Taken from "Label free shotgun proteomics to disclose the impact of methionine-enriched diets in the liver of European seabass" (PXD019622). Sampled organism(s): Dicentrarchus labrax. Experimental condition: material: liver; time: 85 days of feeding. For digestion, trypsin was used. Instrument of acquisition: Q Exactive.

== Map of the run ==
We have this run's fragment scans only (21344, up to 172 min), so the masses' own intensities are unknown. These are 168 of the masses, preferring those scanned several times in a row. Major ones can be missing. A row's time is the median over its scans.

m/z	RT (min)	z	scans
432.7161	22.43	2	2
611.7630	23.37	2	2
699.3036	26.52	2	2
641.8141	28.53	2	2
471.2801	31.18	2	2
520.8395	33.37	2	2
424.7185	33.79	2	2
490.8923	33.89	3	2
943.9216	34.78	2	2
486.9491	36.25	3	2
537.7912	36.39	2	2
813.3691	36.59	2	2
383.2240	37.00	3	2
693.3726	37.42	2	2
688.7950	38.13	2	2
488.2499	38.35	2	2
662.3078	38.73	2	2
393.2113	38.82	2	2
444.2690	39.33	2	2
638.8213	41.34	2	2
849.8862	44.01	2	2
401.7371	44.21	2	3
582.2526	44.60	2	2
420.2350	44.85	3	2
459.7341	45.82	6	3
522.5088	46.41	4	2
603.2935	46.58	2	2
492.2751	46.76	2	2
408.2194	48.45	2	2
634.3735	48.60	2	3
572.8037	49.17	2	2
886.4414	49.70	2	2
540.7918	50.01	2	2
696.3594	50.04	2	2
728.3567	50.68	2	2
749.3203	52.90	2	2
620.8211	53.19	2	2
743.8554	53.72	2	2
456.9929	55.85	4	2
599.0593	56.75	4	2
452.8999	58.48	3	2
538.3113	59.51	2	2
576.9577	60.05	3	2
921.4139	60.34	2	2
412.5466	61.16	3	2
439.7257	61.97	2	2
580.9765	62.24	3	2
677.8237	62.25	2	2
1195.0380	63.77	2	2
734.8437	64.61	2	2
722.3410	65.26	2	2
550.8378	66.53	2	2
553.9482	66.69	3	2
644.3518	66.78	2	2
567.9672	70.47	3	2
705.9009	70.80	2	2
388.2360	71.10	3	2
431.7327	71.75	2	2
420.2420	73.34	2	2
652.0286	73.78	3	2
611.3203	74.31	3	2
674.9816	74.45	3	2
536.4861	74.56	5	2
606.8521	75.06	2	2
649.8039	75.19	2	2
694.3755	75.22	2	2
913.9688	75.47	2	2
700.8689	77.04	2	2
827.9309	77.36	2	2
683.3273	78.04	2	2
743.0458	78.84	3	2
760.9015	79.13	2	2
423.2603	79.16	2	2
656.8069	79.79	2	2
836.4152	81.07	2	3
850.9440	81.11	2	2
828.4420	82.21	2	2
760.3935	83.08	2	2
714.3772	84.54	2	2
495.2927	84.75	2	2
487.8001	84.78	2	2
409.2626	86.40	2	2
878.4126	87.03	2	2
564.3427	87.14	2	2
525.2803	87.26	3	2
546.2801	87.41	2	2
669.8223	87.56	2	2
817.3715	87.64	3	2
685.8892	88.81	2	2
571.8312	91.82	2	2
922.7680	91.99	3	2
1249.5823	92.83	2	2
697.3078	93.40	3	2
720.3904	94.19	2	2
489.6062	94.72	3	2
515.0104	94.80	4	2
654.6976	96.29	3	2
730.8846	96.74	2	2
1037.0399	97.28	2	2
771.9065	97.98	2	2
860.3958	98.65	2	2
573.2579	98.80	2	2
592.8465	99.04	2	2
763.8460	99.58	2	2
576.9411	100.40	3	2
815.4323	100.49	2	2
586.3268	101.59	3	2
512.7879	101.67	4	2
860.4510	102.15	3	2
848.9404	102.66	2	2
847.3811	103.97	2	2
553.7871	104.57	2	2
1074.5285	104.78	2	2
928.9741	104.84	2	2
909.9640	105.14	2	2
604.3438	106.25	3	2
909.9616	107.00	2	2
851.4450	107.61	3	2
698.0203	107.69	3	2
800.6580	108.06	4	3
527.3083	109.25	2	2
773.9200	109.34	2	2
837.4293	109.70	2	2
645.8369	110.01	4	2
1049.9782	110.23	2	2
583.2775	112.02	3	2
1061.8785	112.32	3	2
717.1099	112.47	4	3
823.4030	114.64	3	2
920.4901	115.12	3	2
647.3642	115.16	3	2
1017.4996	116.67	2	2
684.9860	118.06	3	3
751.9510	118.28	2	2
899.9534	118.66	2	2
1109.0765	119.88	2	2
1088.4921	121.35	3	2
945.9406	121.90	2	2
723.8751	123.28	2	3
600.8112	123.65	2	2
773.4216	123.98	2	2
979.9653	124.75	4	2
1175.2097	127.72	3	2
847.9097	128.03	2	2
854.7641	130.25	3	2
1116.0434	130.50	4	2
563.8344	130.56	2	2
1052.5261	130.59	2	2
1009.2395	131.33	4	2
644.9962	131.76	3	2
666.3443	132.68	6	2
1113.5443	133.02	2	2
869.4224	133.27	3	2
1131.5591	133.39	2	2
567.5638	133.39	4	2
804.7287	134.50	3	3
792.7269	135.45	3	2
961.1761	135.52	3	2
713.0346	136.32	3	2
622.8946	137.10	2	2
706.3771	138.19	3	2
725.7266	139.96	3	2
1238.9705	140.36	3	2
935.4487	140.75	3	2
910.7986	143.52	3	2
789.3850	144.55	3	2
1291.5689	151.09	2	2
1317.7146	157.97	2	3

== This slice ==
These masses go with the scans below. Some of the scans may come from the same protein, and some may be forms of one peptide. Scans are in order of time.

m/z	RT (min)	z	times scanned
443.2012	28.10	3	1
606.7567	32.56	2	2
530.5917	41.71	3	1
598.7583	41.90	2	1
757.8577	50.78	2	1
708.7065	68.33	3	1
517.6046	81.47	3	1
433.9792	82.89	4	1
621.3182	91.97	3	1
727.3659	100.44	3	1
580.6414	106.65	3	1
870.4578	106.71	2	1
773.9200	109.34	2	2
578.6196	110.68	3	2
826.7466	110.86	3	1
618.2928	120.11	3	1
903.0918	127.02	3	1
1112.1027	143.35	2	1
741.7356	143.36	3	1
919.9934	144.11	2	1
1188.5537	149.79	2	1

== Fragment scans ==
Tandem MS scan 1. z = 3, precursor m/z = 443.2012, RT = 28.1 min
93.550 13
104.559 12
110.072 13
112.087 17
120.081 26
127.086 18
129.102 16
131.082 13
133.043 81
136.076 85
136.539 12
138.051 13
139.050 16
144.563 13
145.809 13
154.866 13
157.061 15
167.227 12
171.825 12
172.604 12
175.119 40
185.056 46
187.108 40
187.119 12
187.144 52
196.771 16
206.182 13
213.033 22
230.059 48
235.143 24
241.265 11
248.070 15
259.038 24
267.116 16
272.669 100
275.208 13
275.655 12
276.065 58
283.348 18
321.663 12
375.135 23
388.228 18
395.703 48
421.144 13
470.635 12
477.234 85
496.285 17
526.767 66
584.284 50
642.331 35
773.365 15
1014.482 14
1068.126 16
Ion assignments:
  175.119 y1+
  272.669 y5++
  395.703 y7++
  477.234 y8++
  526.767 y9++
  584.284 y10++
  276.065 b2+
  375.135 b3+
  642.331 y6-NH3+
  773.365 y7-NH3+
  133.043 a1+
  248.070 a2+
  112.087 Imm-R-NH3
  136.076 Imm-Y
Likeliest peptide: C[+57.0215]DVYMDGGVRR
P(correct): 99%
Protein: (S)-2-hydroxy-acid oxidase (hao1, A0A8C4EIC0)

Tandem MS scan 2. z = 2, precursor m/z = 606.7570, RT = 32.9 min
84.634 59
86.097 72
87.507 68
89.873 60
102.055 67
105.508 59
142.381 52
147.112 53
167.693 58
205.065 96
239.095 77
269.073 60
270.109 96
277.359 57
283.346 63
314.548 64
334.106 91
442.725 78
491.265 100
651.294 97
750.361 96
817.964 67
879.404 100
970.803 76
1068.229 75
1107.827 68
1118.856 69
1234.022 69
Ion assignments:
  147.112 y1+
  491.265 y4+
  651.294 y5+
  750.361 y6+
  879.404 y7+
  205.065 b2+
  334.106 b3+
  270.109 b3-CH4SO+
  86.097 Imm-L/I
  102.055 Imm-E
Likeliest peptide: M[+15.9949]GEEVC[+57.0215]AC[+57.0215]IK
P(correct): 99%
Protein: Medium-chain acyl-CoA ligase ACSF2, mitochondrial (acsf2, A0A8C4DFY0)

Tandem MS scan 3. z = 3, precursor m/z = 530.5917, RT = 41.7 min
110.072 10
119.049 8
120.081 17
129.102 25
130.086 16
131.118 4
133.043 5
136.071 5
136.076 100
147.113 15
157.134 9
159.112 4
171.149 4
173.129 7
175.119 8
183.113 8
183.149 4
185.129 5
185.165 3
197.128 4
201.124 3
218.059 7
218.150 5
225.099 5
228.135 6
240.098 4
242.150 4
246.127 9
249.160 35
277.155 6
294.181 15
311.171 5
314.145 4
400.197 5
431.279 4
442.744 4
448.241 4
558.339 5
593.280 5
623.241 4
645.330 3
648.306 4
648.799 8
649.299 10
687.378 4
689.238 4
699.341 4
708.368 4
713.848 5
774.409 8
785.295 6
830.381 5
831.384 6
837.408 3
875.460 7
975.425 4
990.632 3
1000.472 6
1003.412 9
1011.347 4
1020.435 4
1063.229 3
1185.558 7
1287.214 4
Ion assignments:
  147.113 y1+
  294.181 y2+
  708.368 y5+
  837.408 y6+
  1000.472 y7+
  1185.558 y9+
  593.280 y9++
  713.848 y11++
  277.155 b2+
  648.799 b10++
  129.102 y1-H2O+
  130.086 y1-NH3+
  648.306 y10-H2O++
  249.160 a2+
  242.150 int LQ
  314.145 int QNA
  120.081 Imm-F
  136.076 Imm-Y
  649.299 b10++ isotope
Likeliest peptide: YLQNAYEREEFK
P(correct): 99%
Protein: Chloride intracellular channel protein (clic2, A0A8P4K2T4)

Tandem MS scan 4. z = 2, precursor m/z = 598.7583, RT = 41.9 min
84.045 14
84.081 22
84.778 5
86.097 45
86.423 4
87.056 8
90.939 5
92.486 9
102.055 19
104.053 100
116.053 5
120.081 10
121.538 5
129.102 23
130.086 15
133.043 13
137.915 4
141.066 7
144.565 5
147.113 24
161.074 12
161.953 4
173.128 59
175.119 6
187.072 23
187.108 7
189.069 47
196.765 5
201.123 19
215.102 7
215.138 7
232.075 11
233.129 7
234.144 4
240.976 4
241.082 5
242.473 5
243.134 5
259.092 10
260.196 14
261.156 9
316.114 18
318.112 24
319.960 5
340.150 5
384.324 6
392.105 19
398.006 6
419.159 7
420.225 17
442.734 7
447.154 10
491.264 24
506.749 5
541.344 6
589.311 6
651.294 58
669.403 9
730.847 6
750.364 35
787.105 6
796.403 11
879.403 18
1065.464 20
Against scan 2, the neutral mass is about 16.00 Da lighter. The peaks in common include scan 2's y1+, y4+, y5+, y6+ and y7+. Moved by the same mass: that scan's b2+ to 189.069, b3+ to 318.112.
Ion assignments:
  147.113 y1+
  260.196 y2+
  420.225 y3+
  491.264 y4+
  651.294 y5+
  750.364 y6+
  879.403 y7+
  1065.464 y9+
  189.069 b2+
  318.112 b3+
  447.154 b4+
  129.102 y1-H2O+
  130.086 y1-NH3+
  161.074 a2+
  419.159 a4+
  187.072 int GE
  232.075 int C[+57.0215]A
  241.082 int EE-H2O
  259.092 int EE
  316.114 int GEE
  392.105 int C[+57.0215]AC[+57.0215]
  84.045 Imm-E-H2O
  84.081 Imm-K-NH3
  86.097 Imm-L/I
  102.055 Imm-E
  104.053 Imm-M
  133.043 Imm-C(cam)
Likeliest peptide: MGEEVC[+57.0215]AC[+57.0215]IK
P(correct): 99%
Protein: Medium-chain acyl-CoA ligase ACSF2, mitochondrial (acsf2, A0A8C4DFY0)

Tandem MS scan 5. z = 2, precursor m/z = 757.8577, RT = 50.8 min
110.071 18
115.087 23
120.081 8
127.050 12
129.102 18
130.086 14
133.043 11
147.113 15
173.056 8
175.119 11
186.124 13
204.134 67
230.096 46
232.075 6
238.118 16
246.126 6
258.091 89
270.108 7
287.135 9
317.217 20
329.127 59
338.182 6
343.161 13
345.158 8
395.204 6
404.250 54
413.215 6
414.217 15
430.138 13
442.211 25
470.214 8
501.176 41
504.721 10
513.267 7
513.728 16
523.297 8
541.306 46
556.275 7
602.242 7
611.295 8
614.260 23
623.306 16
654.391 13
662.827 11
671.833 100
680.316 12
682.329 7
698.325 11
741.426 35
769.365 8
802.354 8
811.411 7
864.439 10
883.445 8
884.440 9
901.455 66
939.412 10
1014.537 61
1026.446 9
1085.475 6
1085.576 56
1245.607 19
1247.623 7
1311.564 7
Ion assignments:
  147.113 y1+
  204.134 y2+
  317.217 y3+
  404.250 y4+
  541.306 y5+
  654.391 y6+
  741.426 y7+
  901.455 y8+
  1014.537 y9+
  1085.576 y10+
  1245.607 y11+
  623.306 y11++
  671.833 y12++
  173.056 b2+
  270.108 b3+
  430.138 b4+
  501.176 b5+
  614.260 b6+
  129.102 y1-H2O+
  130.086 y1-NH3+
  186.124 y2-H2O+
  523.297 y5-H2O+
  883.445 y8-H2O+
  662.827 y12-H2O++
  230.096 int PC[+57.0215]-CO
  232.075 int C[+57.0215]A
  258.091 int PC[+57.0215]
  329.127 int PC[+57.0215]A
  338.182 int SLH
  345.158 int C[+57.0215]AL
  395.204 int HSIG
  442.211 int PC[+57.0215]AL
  602.242 int PC[+57.0215]ALC[+57.0215]
  110.071 Imm-H
  133.043 Imm-C(cam)
Likeliest peptide: GDPC[+57.0215]ALC[+57.0215]SLHSIGK
P(correct): 99%
Protein: Macrophage migration inhibitory factor (mif, E1UJ68)

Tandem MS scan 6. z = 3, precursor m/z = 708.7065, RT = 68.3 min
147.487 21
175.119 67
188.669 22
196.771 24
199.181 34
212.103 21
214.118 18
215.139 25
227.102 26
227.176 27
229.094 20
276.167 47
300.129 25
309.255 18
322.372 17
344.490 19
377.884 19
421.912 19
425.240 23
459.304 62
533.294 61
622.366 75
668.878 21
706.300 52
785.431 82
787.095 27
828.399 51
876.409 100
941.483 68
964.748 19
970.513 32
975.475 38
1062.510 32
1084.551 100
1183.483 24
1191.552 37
Ion assignments:
  175.119 y1+
  459.304 y4+
  622.366 y5+
  785.431 y6+
  970.513 y8+
  1084.551 y9+
  828.399 b8+
  941.483 b9+
  212.103 b3-H2O+
  214.118 int VN
  215.139 int TL
  229.094 int NN
  300.129 int NNA
Likeliest peptide: GATLSHFNIVNNAYYVGKR
P(correct): 90%
Protein: Medium-chain acyl-CoA ligase ACSF2, mitochondrial (acsf2, A0A8C4DFY0)

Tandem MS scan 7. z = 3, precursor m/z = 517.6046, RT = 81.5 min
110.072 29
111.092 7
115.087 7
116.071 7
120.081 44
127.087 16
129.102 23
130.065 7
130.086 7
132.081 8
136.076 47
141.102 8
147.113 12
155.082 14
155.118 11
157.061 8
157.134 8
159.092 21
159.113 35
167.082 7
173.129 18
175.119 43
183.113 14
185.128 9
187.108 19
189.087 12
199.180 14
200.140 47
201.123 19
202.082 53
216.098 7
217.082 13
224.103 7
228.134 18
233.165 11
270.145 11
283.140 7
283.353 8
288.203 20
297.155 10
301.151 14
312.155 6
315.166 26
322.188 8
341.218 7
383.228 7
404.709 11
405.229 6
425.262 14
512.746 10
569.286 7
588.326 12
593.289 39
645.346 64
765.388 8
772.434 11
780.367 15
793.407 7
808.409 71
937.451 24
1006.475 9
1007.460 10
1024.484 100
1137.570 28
Ion assignments:
  175.119 y1+
  288.203 y2+
  425.262 y3+
  588.326 y4+
  645.346 y5+
  808.409 y6+
  404.709 y6++
  937.451 y7+
  1024.484 y8+
  512.746 y8++
  1137.570 y9+
  569.286 y9++
  187.108 b2+
  301.151 b3+
  1006.475 y8-H2O+
  1007.460 y8-NH3+
  283.140 b3-H2O+
  159.113 a2+
  173.129 int LS-CO
  183.113 int LS-H2O
  189.087 int SE-CO
  200.140 int NL-CO
  201.123 int LS
  202.082 int SN
  217.082 int SE
  228.134 int NL
  297.155 int SNL-H2O
  315.166 int SNL
  341.218 int NLL
  110.072 Imm-H
  136.076 Imm-Y
Likeliest peptide: VSNLLSEYGYHLR
P(correct): 99%
Protein: DNA-directed RNA polymerase subunit beta (LOC127374471, A0A8C4H4W6)

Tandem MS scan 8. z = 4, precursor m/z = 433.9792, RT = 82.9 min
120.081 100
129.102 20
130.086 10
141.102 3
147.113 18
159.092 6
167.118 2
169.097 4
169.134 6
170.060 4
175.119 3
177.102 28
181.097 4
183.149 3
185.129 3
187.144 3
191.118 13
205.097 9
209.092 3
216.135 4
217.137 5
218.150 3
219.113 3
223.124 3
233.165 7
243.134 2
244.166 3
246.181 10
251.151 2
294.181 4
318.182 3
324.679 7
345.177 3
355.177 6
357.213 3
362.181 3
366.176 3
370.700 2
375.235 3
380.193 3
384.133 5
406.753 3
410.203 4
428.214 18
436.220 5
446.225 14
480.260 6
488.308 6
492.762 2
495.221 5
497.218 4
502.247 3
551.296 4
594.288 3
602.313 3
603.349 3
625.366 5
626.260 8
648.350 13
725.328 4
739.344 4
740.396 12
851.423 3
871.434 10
Ion assignments:
  147.113 y1+
  246.181 y2+
  488.308 y4+
  625.366 y5+
  740.396 y6+
  370.700 y6++
  871.434 y7+
  436.220 y7++
  492.762 y8++
  216.135 b2+
  345.177 b3+
  446.225 b4+
  602.313 b6+
  129.102 y1-H2O+
  130.086 y1-NH3+
  357.213 y3-H2O+
  428.214 b4-H2O+
  177.102 int GF-CO
  205.097 int GF
  243.134 int LE
  251.151 int HL
  318.182 int GFI
  362.181 int HLE-H2O
  366.176 int DHL
  380.193 int HLE
  384.133 int MDH
  495.221 int DHLE
  497.218 int IMDH
  120.081 Imm-F
Likeliest peptide: KSETVGFIMDHLEVK
P(correct): 99%
Protein: Medium-chain acyl-CoA ligase ACSF2, mitochondrial (acsf2, A0A8C4DFY0)

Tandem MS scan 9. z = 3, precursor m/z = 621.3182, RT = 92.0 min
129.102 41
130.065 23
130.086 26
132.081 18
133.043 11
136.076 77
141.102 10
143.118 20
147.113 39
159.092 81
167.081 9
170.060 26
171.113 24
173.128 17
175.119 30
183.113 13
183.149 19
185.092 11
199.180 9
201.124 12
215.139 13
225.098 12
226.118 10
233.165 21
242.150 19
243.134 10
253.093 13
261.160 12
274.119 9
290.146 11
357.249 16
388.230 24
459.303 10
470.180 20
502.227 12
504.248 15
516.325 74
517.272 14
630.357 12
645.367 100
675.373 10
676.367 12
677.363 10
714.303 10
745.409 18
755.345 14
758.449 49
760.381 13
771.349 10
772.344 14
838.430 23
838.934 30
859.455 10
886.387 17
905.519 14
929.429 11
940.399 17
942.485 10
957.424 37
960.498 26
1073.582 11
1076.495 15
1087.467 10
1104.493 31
Ion assignments:
  147.113 y1+
  459.303 y4+
  516.325 y5+
  645.367 y6+
  758.449 y7+
  905.519 y8+
  838.430 y15++
  755.345 b6+
  886.387 b7+
  957.424 b8+
  1104.493 b9+
  129.102 y1-H2O+
  130.086 y1-NH3+
  940.399 b8-NH3+
  1087.467 b9-NH3+
  929.429 a8+
  1076.495 a9+
  215.139 int LE-CO
  233.165 int FL-CO
  243.134 int LE
  261.160 int FL
  159.092 Imm-W
  838.934 y15++ isotope
Likeliest peptide: WPDREAMAFLEGGVRK
P(correct): 99%
Protein: Medium-chain acyl-CoA ligase ACSF2, mitochondrial (acsf2, A0A8C4DFY0)

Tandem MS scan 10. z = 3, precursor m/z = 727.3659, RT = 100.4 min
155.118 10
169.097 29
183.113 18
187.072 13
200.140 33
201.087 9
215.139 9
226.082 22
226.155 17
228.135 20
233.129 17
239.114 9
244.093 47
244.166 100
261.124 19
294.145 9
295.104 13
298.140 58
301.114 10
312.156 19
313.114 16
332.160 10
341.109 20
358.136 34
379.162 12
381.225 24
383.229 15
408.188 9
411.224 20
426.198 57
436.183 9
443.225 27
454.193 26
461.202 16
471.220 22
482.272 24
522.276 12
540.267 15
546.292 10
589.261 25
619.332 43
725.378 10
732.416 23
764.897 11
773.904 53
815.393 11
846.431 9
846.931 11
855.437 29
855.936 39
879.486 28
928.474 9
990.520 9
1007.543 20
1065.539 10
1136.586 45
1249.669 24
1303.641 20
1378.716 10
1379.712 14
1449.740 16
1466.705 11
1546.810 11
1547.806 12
Ion assignments:
  244.166 y2+
  381.225 y3+
  482.272 y4+
  619.332 y5+
  732.416 y6+
  879.486 y7+
  1007.543 y8+
  1136.586 y9+
  1249.669 y10+
  1378.716 y11+
  1449.740 y12+
  725.378 y12++
  1546.810 y13+
  773.904 y13++
  855.437 y14++
  244.093 b3+
  358.136 b4+
  471.220 b5+
  226.155 y2-H2O+
  233.129 y4-NH3++
  990.520 y8-NH3+
  764.897 y13-H2O++
  846.431 y14-H2O++
  846.931 y14-NH3++
  226.082 b3-H2O+
  341.109 b4-NH3+
  454.193 b5-NH3+
  443.225 a5+
  169.097 int PA
  187.072 int GE
  200.140 int NI-CO
  201.087 int AE
  228.135 int NI
  239.114 int HT
  261.124 int YP
  298.140 int PAE
  301.114 int GEN
  332.160 int YPA
  411.224 int PAEI
  461.202 int YPAE
  540.267 int PAEIE
  855.936 y14++ isotope
  1379.712 y11+ isotope
  1547.806 y13+ isotope
Likeliest peptide: GGENIYPAEIEQFLHTHPK
P(correct): 99%
Protein: Medium-chain acyl-CoA ligase ACSF2, mitochondrial (acsf2, A0A8C4DFY0)

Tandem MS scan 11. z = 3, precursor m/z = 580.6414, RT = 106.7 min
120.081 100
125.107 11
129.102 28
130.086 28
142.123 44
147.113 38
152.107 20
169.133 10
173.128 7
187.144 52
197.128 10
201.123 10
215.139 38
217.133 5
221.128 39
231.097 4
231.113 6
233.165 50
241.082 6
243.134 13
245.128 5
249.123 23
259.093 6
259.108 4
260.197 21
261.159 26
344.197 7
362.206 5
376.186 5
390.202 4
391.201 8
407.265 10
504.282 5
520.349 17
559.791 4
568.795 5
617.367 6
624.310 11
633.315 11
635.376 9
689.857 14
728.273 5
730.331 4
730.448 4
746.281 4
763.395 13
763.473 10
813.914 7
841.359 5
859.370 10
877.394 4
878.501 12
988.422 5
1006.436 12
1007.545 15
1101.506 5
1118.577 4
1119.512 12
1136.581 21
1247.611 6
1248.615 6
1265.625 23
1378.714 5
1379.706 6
Ion assignments:
  147.113 y1+
  260.197 y2+
  407.265 y3+
  520.349 y4+
  635.376 y5+
  763.473 y6+
  878.501 y7+
  1007.545 y8+
  1136.581 y9+
  568.795 y9++
  1265.625 y10+
  633.315 y10++
  1378.714 y11+
  689.857 y11++
  763.395 y12++
  813.914 y13++
  215.139 b2+
  362.206 b3+
  129.102 y1-H2O+
  130.086 y1-NH3+
  617.367 y5-H2O+
  1118.577 y9-H2O+
  559.791 y9-H2O++
  1247.611 y10-H2O+
  624.310 y10-H2O++
  197.128 b2-H2O+
  344.197 b3-H2O+
  187.144 a2+
  221.128 int TF-CO
  231.097 int EE-CO
  231.113 int TF-H2O
  233.165 int FL-CO
  241.082 int EE-H2O
  243.134 int LE
  249.123 int TF
  259.093 int EE
  261.159 int FL
  376.186 int DLF
  390.202 int FLE
  504.282 int KDLF
  120.081 Imm-F
  1248.615 y10-H2O+ isotope
  1379.706 y11+ isotope
Likeliest peptide: LTFLEEEDKDLFIK
P(correct): 99%
Protein: Dipeptidyl peptidase 3 (dpp3, A0A8C4DG59)

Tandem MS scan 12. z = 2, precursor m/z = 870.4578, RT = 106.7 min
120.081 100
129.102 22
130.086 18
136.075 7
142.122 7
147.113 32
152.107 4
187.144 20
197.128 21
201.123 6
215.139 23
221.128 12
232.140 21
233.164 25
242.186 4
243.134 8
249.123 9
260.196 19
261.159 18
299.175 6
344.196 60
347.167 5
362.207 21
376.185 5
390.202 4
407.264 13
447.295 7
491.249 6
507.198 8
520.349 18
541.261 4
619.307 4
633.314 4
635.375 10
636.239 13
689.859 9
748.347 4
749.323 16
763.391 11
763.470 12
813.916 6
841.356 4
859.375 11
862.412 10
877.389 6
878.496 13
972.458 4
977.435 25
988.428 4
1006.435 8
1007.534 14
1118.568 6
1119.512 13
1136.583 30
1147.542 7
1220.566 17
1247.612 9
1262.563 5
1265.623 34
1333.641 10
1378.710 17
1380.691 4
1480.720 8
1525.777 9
The same neutral mass as scan 11, in a different charge state and at about the same time. Shared peaks include scan 11's y8+, y9+, y10+, y10++, y11+, y11++, y12++ and y13++.
Ion assignments:
  147.113 y1+
  260.196 y2+
  407.264 y3+
  520.349 y4+
  635.375 y5+
  763.470 y6+
  878.496 y7+
  1007.534 y8+
  1136.583 y9+
  1265.623 y10+
  633.314 y10++
  1378.710 y11+
  689.859 y11++
  1525.777 y12+
  763.391 y12++
  813.916 y13++
  215.139 b2+
  362.207 b3+
  862.412 b7+
  1220.566 b10+
  1333.641 b11+
  1480.720 b12+
  129.102 y1-H2O+
  130.086 y1-NH3+
  242.186 y2-H2O+
  1118.568 y9-H2O+
  1247.612 y10-H2O+
  197.128 b2-H2O+
  344.196 b3-H2O+
  187.144 a2+
  221.128 int TF-CO
  233.164 int FL-CO
  243.134 int LE
  249.123 int TF
  261.159 int FL
  376.185 int DLF
  390.202 int FLE
  491.249 int TFLE
  120.081 Imm-F
Likeliest peptide: LTFLEEEDKDLFIK
P(correct): 99%
Protein: Dipeptidyl peptidase 3 (dpp3, A0A8C4DG59)

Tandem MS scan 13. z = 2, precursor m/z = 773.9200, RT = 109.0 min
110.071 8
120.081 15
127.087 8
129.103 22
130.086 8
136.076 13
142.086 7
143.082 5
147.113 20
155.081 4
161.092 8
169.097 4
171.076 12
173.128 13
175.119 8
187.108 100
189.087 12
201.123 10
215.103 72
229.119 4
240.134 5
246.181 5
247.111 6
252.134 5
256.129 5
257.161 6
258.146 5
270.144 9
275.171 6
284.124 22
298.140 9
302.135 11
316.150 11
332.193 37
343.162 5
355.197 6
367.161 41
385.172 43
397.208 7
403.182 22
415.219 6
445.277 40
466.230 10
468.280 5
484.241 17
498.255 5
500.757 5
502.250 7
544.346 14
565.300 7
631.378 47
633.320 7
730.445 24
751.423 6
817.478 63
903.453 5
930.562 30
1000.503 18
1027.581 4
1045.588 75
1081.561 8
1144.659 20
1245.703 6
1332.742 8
Ion assignments:
  147.113 y1+
  275.171 y2+
  332.193 y3+
  445.277 y4+
  544.346 y5+
  631.378 y6+
  730.445 y7+
  817.478 y8+
  930.562 y9+
  1045.588 y10+
  1144.659 y11+
  1245.703 y12+
  1332.742 y13+
  215.103 b2+
  302.135 b3+
  403.182 b4+
  502.250 b5+
  129.103 y1-H2O+
  130.086 y1-NH3+
  257.161 y2-H2O+
  258.146 y2-NH3+
  1027.581 y10-H2O+
  284.124 b3-H2O+
  385.172 b4-H2O+
  484.241 b5-H2O+
  187.108 a2+
  161.092 int ST-CO
  171.076 int ST-H2O
  173.128 int TV-CO
  189.087 int ST
  201.123 int TV
  229.119 int DL
  298.140 int TVD-H2O
  316.150 int TVD
  415.219 int VDLS
Likeliest peptide: DVSTVDLSVSVLGQK
P(correct): 99%
Protein: (S)-2-hydroxy-acid oxidase (hao1, A0A8C4EIC0)

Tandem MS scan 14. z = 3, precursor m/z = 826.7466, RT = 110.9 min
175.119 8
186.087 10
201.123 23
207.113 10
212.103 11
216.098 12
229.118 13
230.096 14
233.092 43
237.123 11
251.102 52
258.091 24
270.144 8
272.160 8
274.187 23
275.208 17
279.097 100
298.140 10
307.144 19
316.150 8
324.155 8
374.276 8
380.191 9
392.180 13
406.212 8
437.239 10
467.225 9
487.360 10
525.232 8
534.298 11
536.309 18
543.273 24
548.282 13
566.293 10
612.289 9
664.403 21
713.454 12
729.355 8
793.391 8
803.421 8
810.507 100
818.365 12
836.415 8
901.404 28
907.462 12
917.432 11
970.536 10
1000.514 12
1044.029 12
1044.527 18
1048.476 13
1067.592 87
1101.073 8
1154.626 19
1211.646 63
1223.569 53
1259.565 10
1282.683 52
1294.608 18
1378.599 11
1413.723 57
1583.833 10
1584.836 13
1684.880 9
Ion assignments:
  275.208 y2+
  374.276 y3+
  487.360 y4+
  713.454 y6+
  810.507 y7+
  970.536 y8+
  1067.592 y9+
  534.298 y9++
  1154.626 y10+
  1211.646 y11+
  1282.683 y12+
  1413.723 y13+
  1583.833 y15+
  1684.880 y16+
  907.462 y17++
  1000.514 y19++
  1044.029 y20++
  279.097 b2+
  392.180 b3+
  251.102 a2+
  201.123 int LS
  216.098 int AGS
  229.118 int DL
  230.096 int PC[+57.0215]-CO
  258.091 int PC[+57.0215]
  272.160 int TGI
  298.140 int DLS-H2O
  316.150 int DLS
  324.155 int PPE
  437.239 int PPEL
  536.309 int PPELV
  664.403 int PPELVK
  1044.527 y20++ isotope
  1584.836 y15+ isotope
Likeliest peptide: YDLSSVETGIMAGSPC[+57.0215]PPELVKK
P(correct): 99%
Protein: Medium-chain acyl-CoA ligase ACSF2, mitochondrial (acsf2, A0A8C4DFY0)

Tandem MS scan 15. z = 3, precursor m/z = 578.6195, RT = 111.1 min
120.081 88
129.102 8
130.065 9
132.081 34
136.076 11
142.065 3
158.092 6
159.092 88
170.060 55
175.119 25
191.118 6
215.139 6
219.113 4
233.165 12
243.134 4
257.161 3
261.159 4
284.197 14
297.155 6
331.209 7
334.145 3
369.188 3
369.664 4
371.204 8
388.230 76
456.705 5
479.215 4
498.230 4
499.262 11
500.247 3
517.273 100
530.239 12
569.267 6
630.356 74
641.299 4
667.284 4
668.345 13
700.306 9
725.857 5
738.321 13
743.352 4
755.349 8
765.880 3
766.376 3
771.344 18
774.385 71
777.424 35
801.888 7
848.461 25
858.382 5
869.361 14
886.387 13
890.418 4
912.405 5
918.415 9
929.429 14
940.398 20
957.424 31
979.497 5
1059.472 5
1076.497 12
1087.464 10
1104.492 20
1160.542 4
Against scan 9, the neutral mass is about 128.10 Da lighter. Shared peaks include scan 9's b6+, b7+, b8+ and b9+. Shifted by that mass: scan 9's y4+ to 331.209 (y3+ here), y5+ to 388.230 (y4+ here), y6+ to 517.273 (y5+ here), y7+ to 630.356 (y6+ here), y8+ to 777.424 (y7+ here).
Ion assignments:
  175.119 y1+
  331.209 y3+
  388.230 y4+
  517.273 y5+
  630.356 y6+
  777.424 y7+
  848.461 y8+
  979.497 y9+
  668.345 y12++
  725.857 y13++
  774.385 y14++
  755.349 b6+
  886.387 b7+
  957.424 b8+
  479.215 b8++
  1104.492 b9+
  158.092 y1-NH3+
  257.161 y2-NH3+
  371.204 y4-NH3+
  499.262 y5-H2O+
  500.247 y5-NH3+
  667.284 b5-NH3+
  334.145 b5-NH3++
  738.321 b6-NH3+
  369.664 b6-NH3++
  869.361 b7-NH3+
  940.398 b8-NH3+
  1087.464 b9-NH3+
  929.429 a8+
  1076.497 a9+
  191.118 int AF-CO
  215.139 int LE-CO
  219.113 int AF
  233.165 int FL-CO
  243.134 int LE
  261.159 int FL
  369.188 int PDR
  498.230 int PDRE
  569.267 int PDREA
  700.306 int PDREAM
  120.081 Imm-F
  159.092 Imm-W
Likeliest peptide: WPDREAMAFLEGGVR
P(correct): 99%
Protein: Medium-chain acyl-CoA ligase ACSF2, mitochondrial (acsf2, A0A8C4DFY0)

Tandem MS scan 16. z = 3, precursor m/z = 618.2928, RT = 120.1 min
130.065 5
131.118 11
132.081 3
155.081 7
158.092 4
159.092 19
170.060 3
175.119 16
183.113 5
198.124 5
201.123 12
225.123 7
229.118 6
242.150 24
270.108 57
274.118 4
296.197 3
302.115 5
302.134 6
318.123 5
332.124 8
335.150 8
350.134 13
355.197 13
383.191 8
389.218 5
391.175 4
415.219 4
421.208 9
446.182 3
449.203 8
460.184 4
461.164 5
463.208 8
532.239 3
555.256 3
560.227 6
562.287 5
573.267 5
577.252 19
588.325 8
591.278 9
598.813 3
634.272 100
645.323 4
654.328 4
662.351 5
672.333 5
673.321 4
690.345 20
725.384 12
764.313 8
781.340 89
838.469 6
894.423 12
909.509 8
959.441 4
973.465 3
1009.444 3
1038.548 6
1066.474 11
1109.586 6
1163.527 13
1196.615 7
Ion assignments:
  175.119 y1+
  335.150 y2+
  463.208 y3+
  577.252 y4+
  634.272 y5+
  781.340 y6+
  391.175 y6++
  894.423 y7+
  1009.444 y8+
  1066.474 y9+
  1163.527 y10+
  242.150 b2+
  389.218 b3+
  591.278 b5+
  690.345 b6+
  959.441 b9+
  158.092 y1-NH3+
  318.123 y2-NH3+
  446.182 y3-NH3+
  560.227 y4-NH3+
  764.313 y6-NH3+
  225.123 b2-NH3+
  573.267 b5-H2O+
  672.333 b6-H2O+
  673.321 b6-NH3+
  662.351 a6+
  155.081 int PG
  201.123 int DI-CO
  229.118 int DI
  270.108 int PGD
  302.134 int SDV
  332.124 int FSD-H2O
  350.134 int FSD
  383.191 int PGDI
  449.203 int FSDV
Likeliest peptide: LQFSDVPGDIFGNQC[+57.0215]R
P(correct): 99%
Protein: Glucose-6-phosphate 1-dehydrogenase (A0A8C4NZR9)

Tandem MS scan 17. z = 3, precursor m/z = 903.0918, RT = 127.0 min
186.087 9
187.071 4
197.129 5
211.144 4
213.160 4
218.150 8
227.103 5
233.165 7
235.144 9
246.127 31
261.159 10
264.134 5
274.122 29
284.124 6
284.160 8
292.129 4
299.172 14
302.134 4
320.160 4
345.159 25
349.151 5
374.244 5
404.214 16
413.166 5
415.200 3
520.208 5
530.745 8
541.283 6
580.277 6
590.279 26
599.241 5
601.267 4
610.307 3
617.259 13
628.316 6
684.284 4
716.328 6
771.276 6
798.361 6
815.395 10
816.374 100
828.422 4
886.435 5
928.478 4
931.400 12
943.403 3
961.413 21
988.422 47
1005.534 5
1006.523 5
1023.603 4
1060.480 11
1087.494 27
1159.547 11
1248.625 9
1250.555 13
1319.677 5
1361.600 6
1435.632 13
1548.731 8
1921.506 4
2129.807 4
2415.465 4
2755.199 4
Ion assignments:
  218.150 y2+
  404.214 y4+
  590.279 y6+
  816.374 y8+
  931.400 y9+
  988.422 y10+
  1087.494 y11+
  1250.555 y12+
  1435.632 y14+
  1548.731 y15+
  274.122 b2+
  345.159 b3+
  541.283 b5+
  628.316 b6+
  961.413 b9+
  1060.480 b10+
  1159.547 b11+
  798.361 y8-H2O+
  815.395 y16-H2O++
  610.307 b6-H2O+
  943.403 b9-H2O+
  246.127 a2+
  186.087 int GQ
  187.071 int EG
  197.129 int PV
  213.160 int VL
  227.103 int PE
  264.134 int QY-CO
  284.124 int PEG
  284.160 int PVS
  292.129 int QY
  299.172 int LGQ
  302.134 int SDV
  320.160 int YVG
  349.151 int GQY
  413.166 int PEGE
  415.200 int PVSM
  617.259 int PVSMSD
Likeliest peptide: C[+57.0215]IAPVSMSDVVLGQYVGDPEGEGEAK
P(correct): 99%
Protein: Glucose-6-phosphate 1-dehydrogenase (A0A8C4NZR9)

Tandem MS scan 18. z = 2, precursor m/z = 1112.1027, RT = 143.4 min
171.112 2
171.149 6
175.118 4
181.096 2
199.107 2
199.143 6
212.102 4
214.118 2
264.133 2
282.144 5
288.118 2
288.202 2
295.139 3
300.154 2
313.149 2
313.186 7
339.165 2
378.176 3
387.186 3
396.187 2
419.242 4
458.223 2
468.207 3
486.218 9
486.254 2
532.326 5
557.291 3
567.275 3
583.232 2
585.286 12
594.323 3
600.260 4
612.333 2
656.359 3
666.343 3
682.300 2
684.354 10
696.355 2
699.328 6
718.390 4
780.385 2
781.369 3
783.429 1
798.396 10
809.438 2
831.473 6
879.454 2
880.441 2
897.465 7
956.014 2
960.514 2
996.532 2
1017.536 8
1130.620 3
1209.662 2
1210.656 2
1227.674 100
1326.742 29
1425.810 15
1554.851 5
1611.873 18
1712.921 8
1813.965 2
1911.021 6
Ion assignments:
  175.118 y1+
  288.202 y2+
  419.242 y3+
  532.326 y4+
  718.390 y6+
  831.473 y7+
  960.514 y8+
  1017.536 y9+
  1130.620 y10+
  1227.674 y11+
  1326.742 y12+
  1425.810 y13+
  1554.851 y14+
  1611.873 y15+
  1712.921 y16+
  1813.965 y17+
  1911.021 y18+
  956.014 y18++
  199.143 b2+
  313.186 b3+
  612.333 b6+
  798.396 b8+
  897.465 b9+
  996.532 b10+
  1209.662 y11-H2O+
  1210.656 y11-NH3+
  594.323 b6-H2O+
  780.385 b8-H2O+
  781.369 b8-NH3+
  879.454 b9-H2O+
  880.441 b9-NH3+
  171.149 a2+
  171.112 int LG
  181.096 int PT-H2O
  199.107 int PT
  212.102 int NP
  214.118 int VN
  282.144 int PTT-H2O
  288.118 int TGE
  295.139 int NPT-H2O
  300.154 int PTT
  313.149 int NPT
  387.186 int TGEV
  486.218 int PTTGE
  585.286 int PTTGEV
Likeliest peptide: VVNPTTGEVVPLGELGEIMIR
P(correct): 99%
Protein: Medium-chain acyl-CoA ligase ACSF2, mitochondrial (acsf2, A0A8C4DFY0)

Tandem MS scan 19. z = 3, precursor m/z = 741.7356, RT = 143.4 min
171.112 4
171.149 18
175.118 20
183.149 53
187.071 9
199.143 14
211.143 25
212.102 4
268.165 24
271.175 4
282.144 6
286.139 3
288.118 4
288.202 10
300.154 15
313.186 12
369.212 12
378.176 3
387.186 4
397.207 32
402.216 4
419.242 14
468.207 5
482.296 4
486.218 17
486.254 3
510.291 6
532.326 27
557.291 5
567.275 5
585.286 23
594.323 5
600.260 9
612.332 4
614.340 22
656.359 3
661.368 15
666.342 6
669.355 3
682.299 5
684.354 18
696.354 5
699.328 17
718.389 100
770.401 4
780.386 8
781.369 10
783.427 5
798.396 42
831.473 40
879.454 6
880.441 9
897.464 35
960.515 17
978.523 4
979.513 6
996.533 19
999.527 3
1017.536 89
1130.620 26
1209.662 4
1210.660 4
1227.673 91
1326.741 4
The same neutral mass as scan 18, at another charge and at about the same time. Recurring here: scan 18's y4+, y6+, y7+, y8+, y9+, y10+, y11+ and y12+.
Ion assignments:
  175.118 y1+
  288.202 y2+
  419.242 y3+
  532.326 y4+
  661.368 y5+
  718.389 y6+
  831.473 y7+
  960.515 y8+
  1017.536 y9+
  1130.620 y10+
  1227.673 y11+
  614.340 y11++
  1326.741 y12+
  199.143 b2+
  313.186 b3+
  612.332 b6+
  669.355 b7+
  798.396 b8+
  897.464 b9+
  996.533 b10+
  271.175 y2-NH3+
  402.216 y3-NH3+
  999.527 y9-H2O+
  1209.662 y11-H2O+
  594.323 b6-H2O+
  780.386 b8-H2O+
  781.369 b8-NH3+
  879.454 b9-H2O+
  880.441 b9-NH3+
  978.523 b10-H2O+
  979.513 b10-NH3+
  171.149 a2+
  770.401 a8+
  171.112 int LG
  183.149 int PL-CO
  187.071 int GE
  211.143 int PL
  212.102 int NP
  268.165 int PLG
  282.144 int PTT-H2O
  286.139 int GEV
  288.118 int TGE
  300.154 int PTT
  387.186 int TGEV
  397.207 int PLGE
  486.218 int PTTGE
  510.291 int PLGEL
  585.286 int PTTGEV
  1210.660 y11-H2O+ isotope
Likeliest peptide: VVNPTTGEVVPLGELGEIMIR
P(correct): 90%
Protein: Medium-chain acyl-CoA ligase ACSF2, mitochondrial (acsf2, A0A8C4DFY0)

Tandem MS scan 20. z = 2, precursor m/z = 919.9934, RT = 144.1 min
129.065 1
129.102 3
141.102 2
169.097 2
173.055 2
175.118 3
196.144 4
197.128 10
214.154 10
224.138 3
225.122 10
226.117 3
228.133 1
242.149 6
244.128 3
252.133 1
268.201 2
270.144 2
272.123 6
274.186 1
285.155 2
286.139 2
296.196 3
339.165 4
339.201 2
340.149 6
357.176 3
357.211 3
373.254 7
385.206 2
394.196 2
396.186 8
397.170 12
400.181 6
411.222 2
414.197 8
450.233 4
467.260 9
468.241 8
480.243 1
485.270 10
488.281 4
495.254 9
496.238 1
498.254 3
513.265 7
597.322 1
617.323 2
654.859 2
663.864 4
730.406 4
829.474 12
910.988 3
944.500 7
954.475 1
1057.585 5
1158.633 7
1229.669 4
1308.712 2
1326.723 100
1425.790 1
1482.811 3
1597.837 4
Ion assignments:
  175.118 y1+
  274.186 y2+
  373.254 y3+
  488.281 y4+
  617.323 y5+
  730.406 y6+
  829.474 y7+
  944.500 y8+
  1057.585 y9+
  1158.633 y10+
  1229.669 y11+
  1326.723 y12+
  663.864 y12++
  1425.790 y13+
  1482.811 y14+
  1597.837 y15+
  242.149 b2+
  357.176 b3+
  414.197 b4+
  513.265 b5+
  1308.712 y12-H2O+
  654.859 y12-H2O++
  224.138 b2-H2O+
  225.122 b2-NH3+
  339.165 b3-H2O+
  340.149 b3-NH3+
  396.186 b4-H2O+
  397.170 b4-NH3+
  495.254 b5-H2O+
  496.238 b5-NH3+
  214.154 a2+
  485.270 a5+
  910.988 precursor-H2O++
  141.102 int PA-CO
  169.097 int PA
  173.055 int DG
  197.128 int VP
  252.133 int PAT-H2O
  270.144 int PAT
  272.123 int DGV
  286.139 int LDG
  385.206 int LDGV
  498.254 int PATLD
  597.322 int PATLDV
Likeliest peptide: QLDGVPATLDVLEDVVR
P(correct): 99%
Protein: (S)-2-hydroxy-acid oxidase (hao1, A0A8C4EIC0)

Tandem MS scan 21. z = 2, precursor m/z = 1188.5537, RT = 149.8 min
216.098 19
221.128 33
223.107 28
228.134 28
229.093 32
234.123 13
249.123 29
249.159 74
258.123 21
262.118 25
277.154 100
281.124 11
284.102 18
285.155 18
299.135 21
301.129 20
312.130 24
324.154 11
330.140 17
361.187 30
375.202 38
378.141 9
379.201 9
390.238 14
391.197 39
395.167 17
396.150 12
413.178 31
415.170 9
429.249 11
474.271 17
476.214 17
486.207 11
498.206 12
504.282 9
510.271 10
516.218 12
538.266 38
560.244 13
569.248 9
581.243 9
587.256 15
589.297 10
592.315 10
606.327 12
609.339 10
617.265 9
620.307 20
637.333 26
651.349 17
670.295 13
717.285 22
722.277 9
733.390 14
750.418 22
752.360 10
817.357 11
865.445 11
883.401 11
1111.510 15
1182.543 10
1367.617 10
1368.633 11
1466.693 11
Ion assignments:
  223.107 y2+
  324.154 y3+
  277.154 b2+
  390.238 b3+
  504.282 b4+
  651.349 b5+
  750.418 b6+
  865.445 b7+
  1111.510 b9+
  1182.543 b10+
  1367.617 b12+
  1466.693 b13+
  733.390 b6-NH3+
  249.159 a2+
  285.155 int ANV
  312.130 int NNT-H2O
  330.140 int NNT
  361.187 int NFV
  375.202 int INF
  391.197 int YIN
  415.170 int WNN
  474.271 int INFV
  476.214 int NFVD
  486.207 int AWNN
  516.218 int WNNT
  538.266 int YINF
Likeliest peptide: IYINFVDMDAANVAWNNTTFG
P(correct): 99%
Protein: Macrophage migration inhibitory factor (mif, E1UJ68)

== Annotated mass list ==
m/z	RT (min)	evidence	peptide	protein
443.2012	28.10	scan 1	C[+57.0215]DVYMDGGVRR	hao1
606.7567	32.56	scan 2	M[+15.9949]GEEVC[+57.0215]AC[+57.0215]IK	acsf2
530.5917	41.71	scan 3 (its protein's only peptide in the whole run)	YLQNAYEREEFK	clic2 (rests on one peptide)
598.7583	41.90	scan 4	MGEEVC[+57.0215]AC[+57.0215]IK	acsf2
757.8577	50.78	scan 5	GDPC[+57.0215]ALC[+57.0215]SLHSIGK	mif
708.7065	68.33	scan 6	GATLSHFNIVNNAYYVGKR	acsf2
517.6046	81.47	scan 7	VSNLLSEYGYHLR	DNA-directed RNA polymerase subunit beta (A0A8C4H4W6)
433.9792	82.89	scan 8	KSETVGFIMDHLEVK	acsf2
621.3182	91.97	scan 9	WPDREAMAFLEGGVRK	acsf2
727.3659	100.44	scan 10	GGENIYPAEIEQFLHTHPK	acsf2
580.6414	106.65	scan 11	LTFLEEEDKDLFIK	dpp3
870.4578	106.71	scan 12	LTFLEEEDKDLFIK	dpp3
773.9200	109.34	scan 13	DVSTVDLSVSVLGQK	hao1
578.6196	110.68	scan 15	WPDREAMAFLEGGVR	acsf2
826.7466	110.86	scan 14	YDLSSVETGIMAGSPC[+57.0215]PPELVKK	acsf2
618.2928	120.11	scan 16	LQFSDVPGDIFGNQC[+57.0215]R	Glucose-6-phosphate 1-dehydrogenase (A0A8C4NZR9)
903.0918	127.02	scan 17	C[+57.0215]IAPVSMSDVVLGQYVGDPEGEGEAK	Glucose-6-phosphate 1-dehydrogenase (A0A8C4NZR9)
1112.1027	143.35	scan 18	VVNPTTGEVVPLGELGEIMIR	acsf2
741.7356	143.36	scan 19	VVNPTTGEVVPLGELGEIMIR	acsf2
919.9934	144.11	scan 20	QLDGVPATLDVLEDVVR	hao1
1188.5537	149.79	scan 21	IYINFVDMDAANVAWNNTTFG	mif

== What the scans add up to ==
- Scans 1, 13 and 20: 3 peptides of (S)-2-hydroxy-acid oxidase (hao1, A0A8C4EIC0). These scans cover residues 56-70, 267-283 and 289-299 of its 372 residues.
- Scans 2, 4, 6, 8, 9, 10, 14, 15, 18 and 19: 8 peptides of Medium-chain acyl-CoA ligase ACSF2, mitochondrial (acsf2, A0A8C4DFY0). These scans cover residues 53-68, 239-257, 337-359, 394-429, 481-499 and 513-522 of its 573 residues.
- Scans 5 and 21: 2 peptides of Macrophage migration inhibitory factor (mif, E1UJ68). These scans cover residues 54-67 and 95-115 of its 115 residues.
- Scans 16 and 17: 2 peptides of Glucose-6-phosphate 1-dehydrogenase (A0A8C4NZR9). These scans cover residues 321-346 and 398-413 of its 542 residues.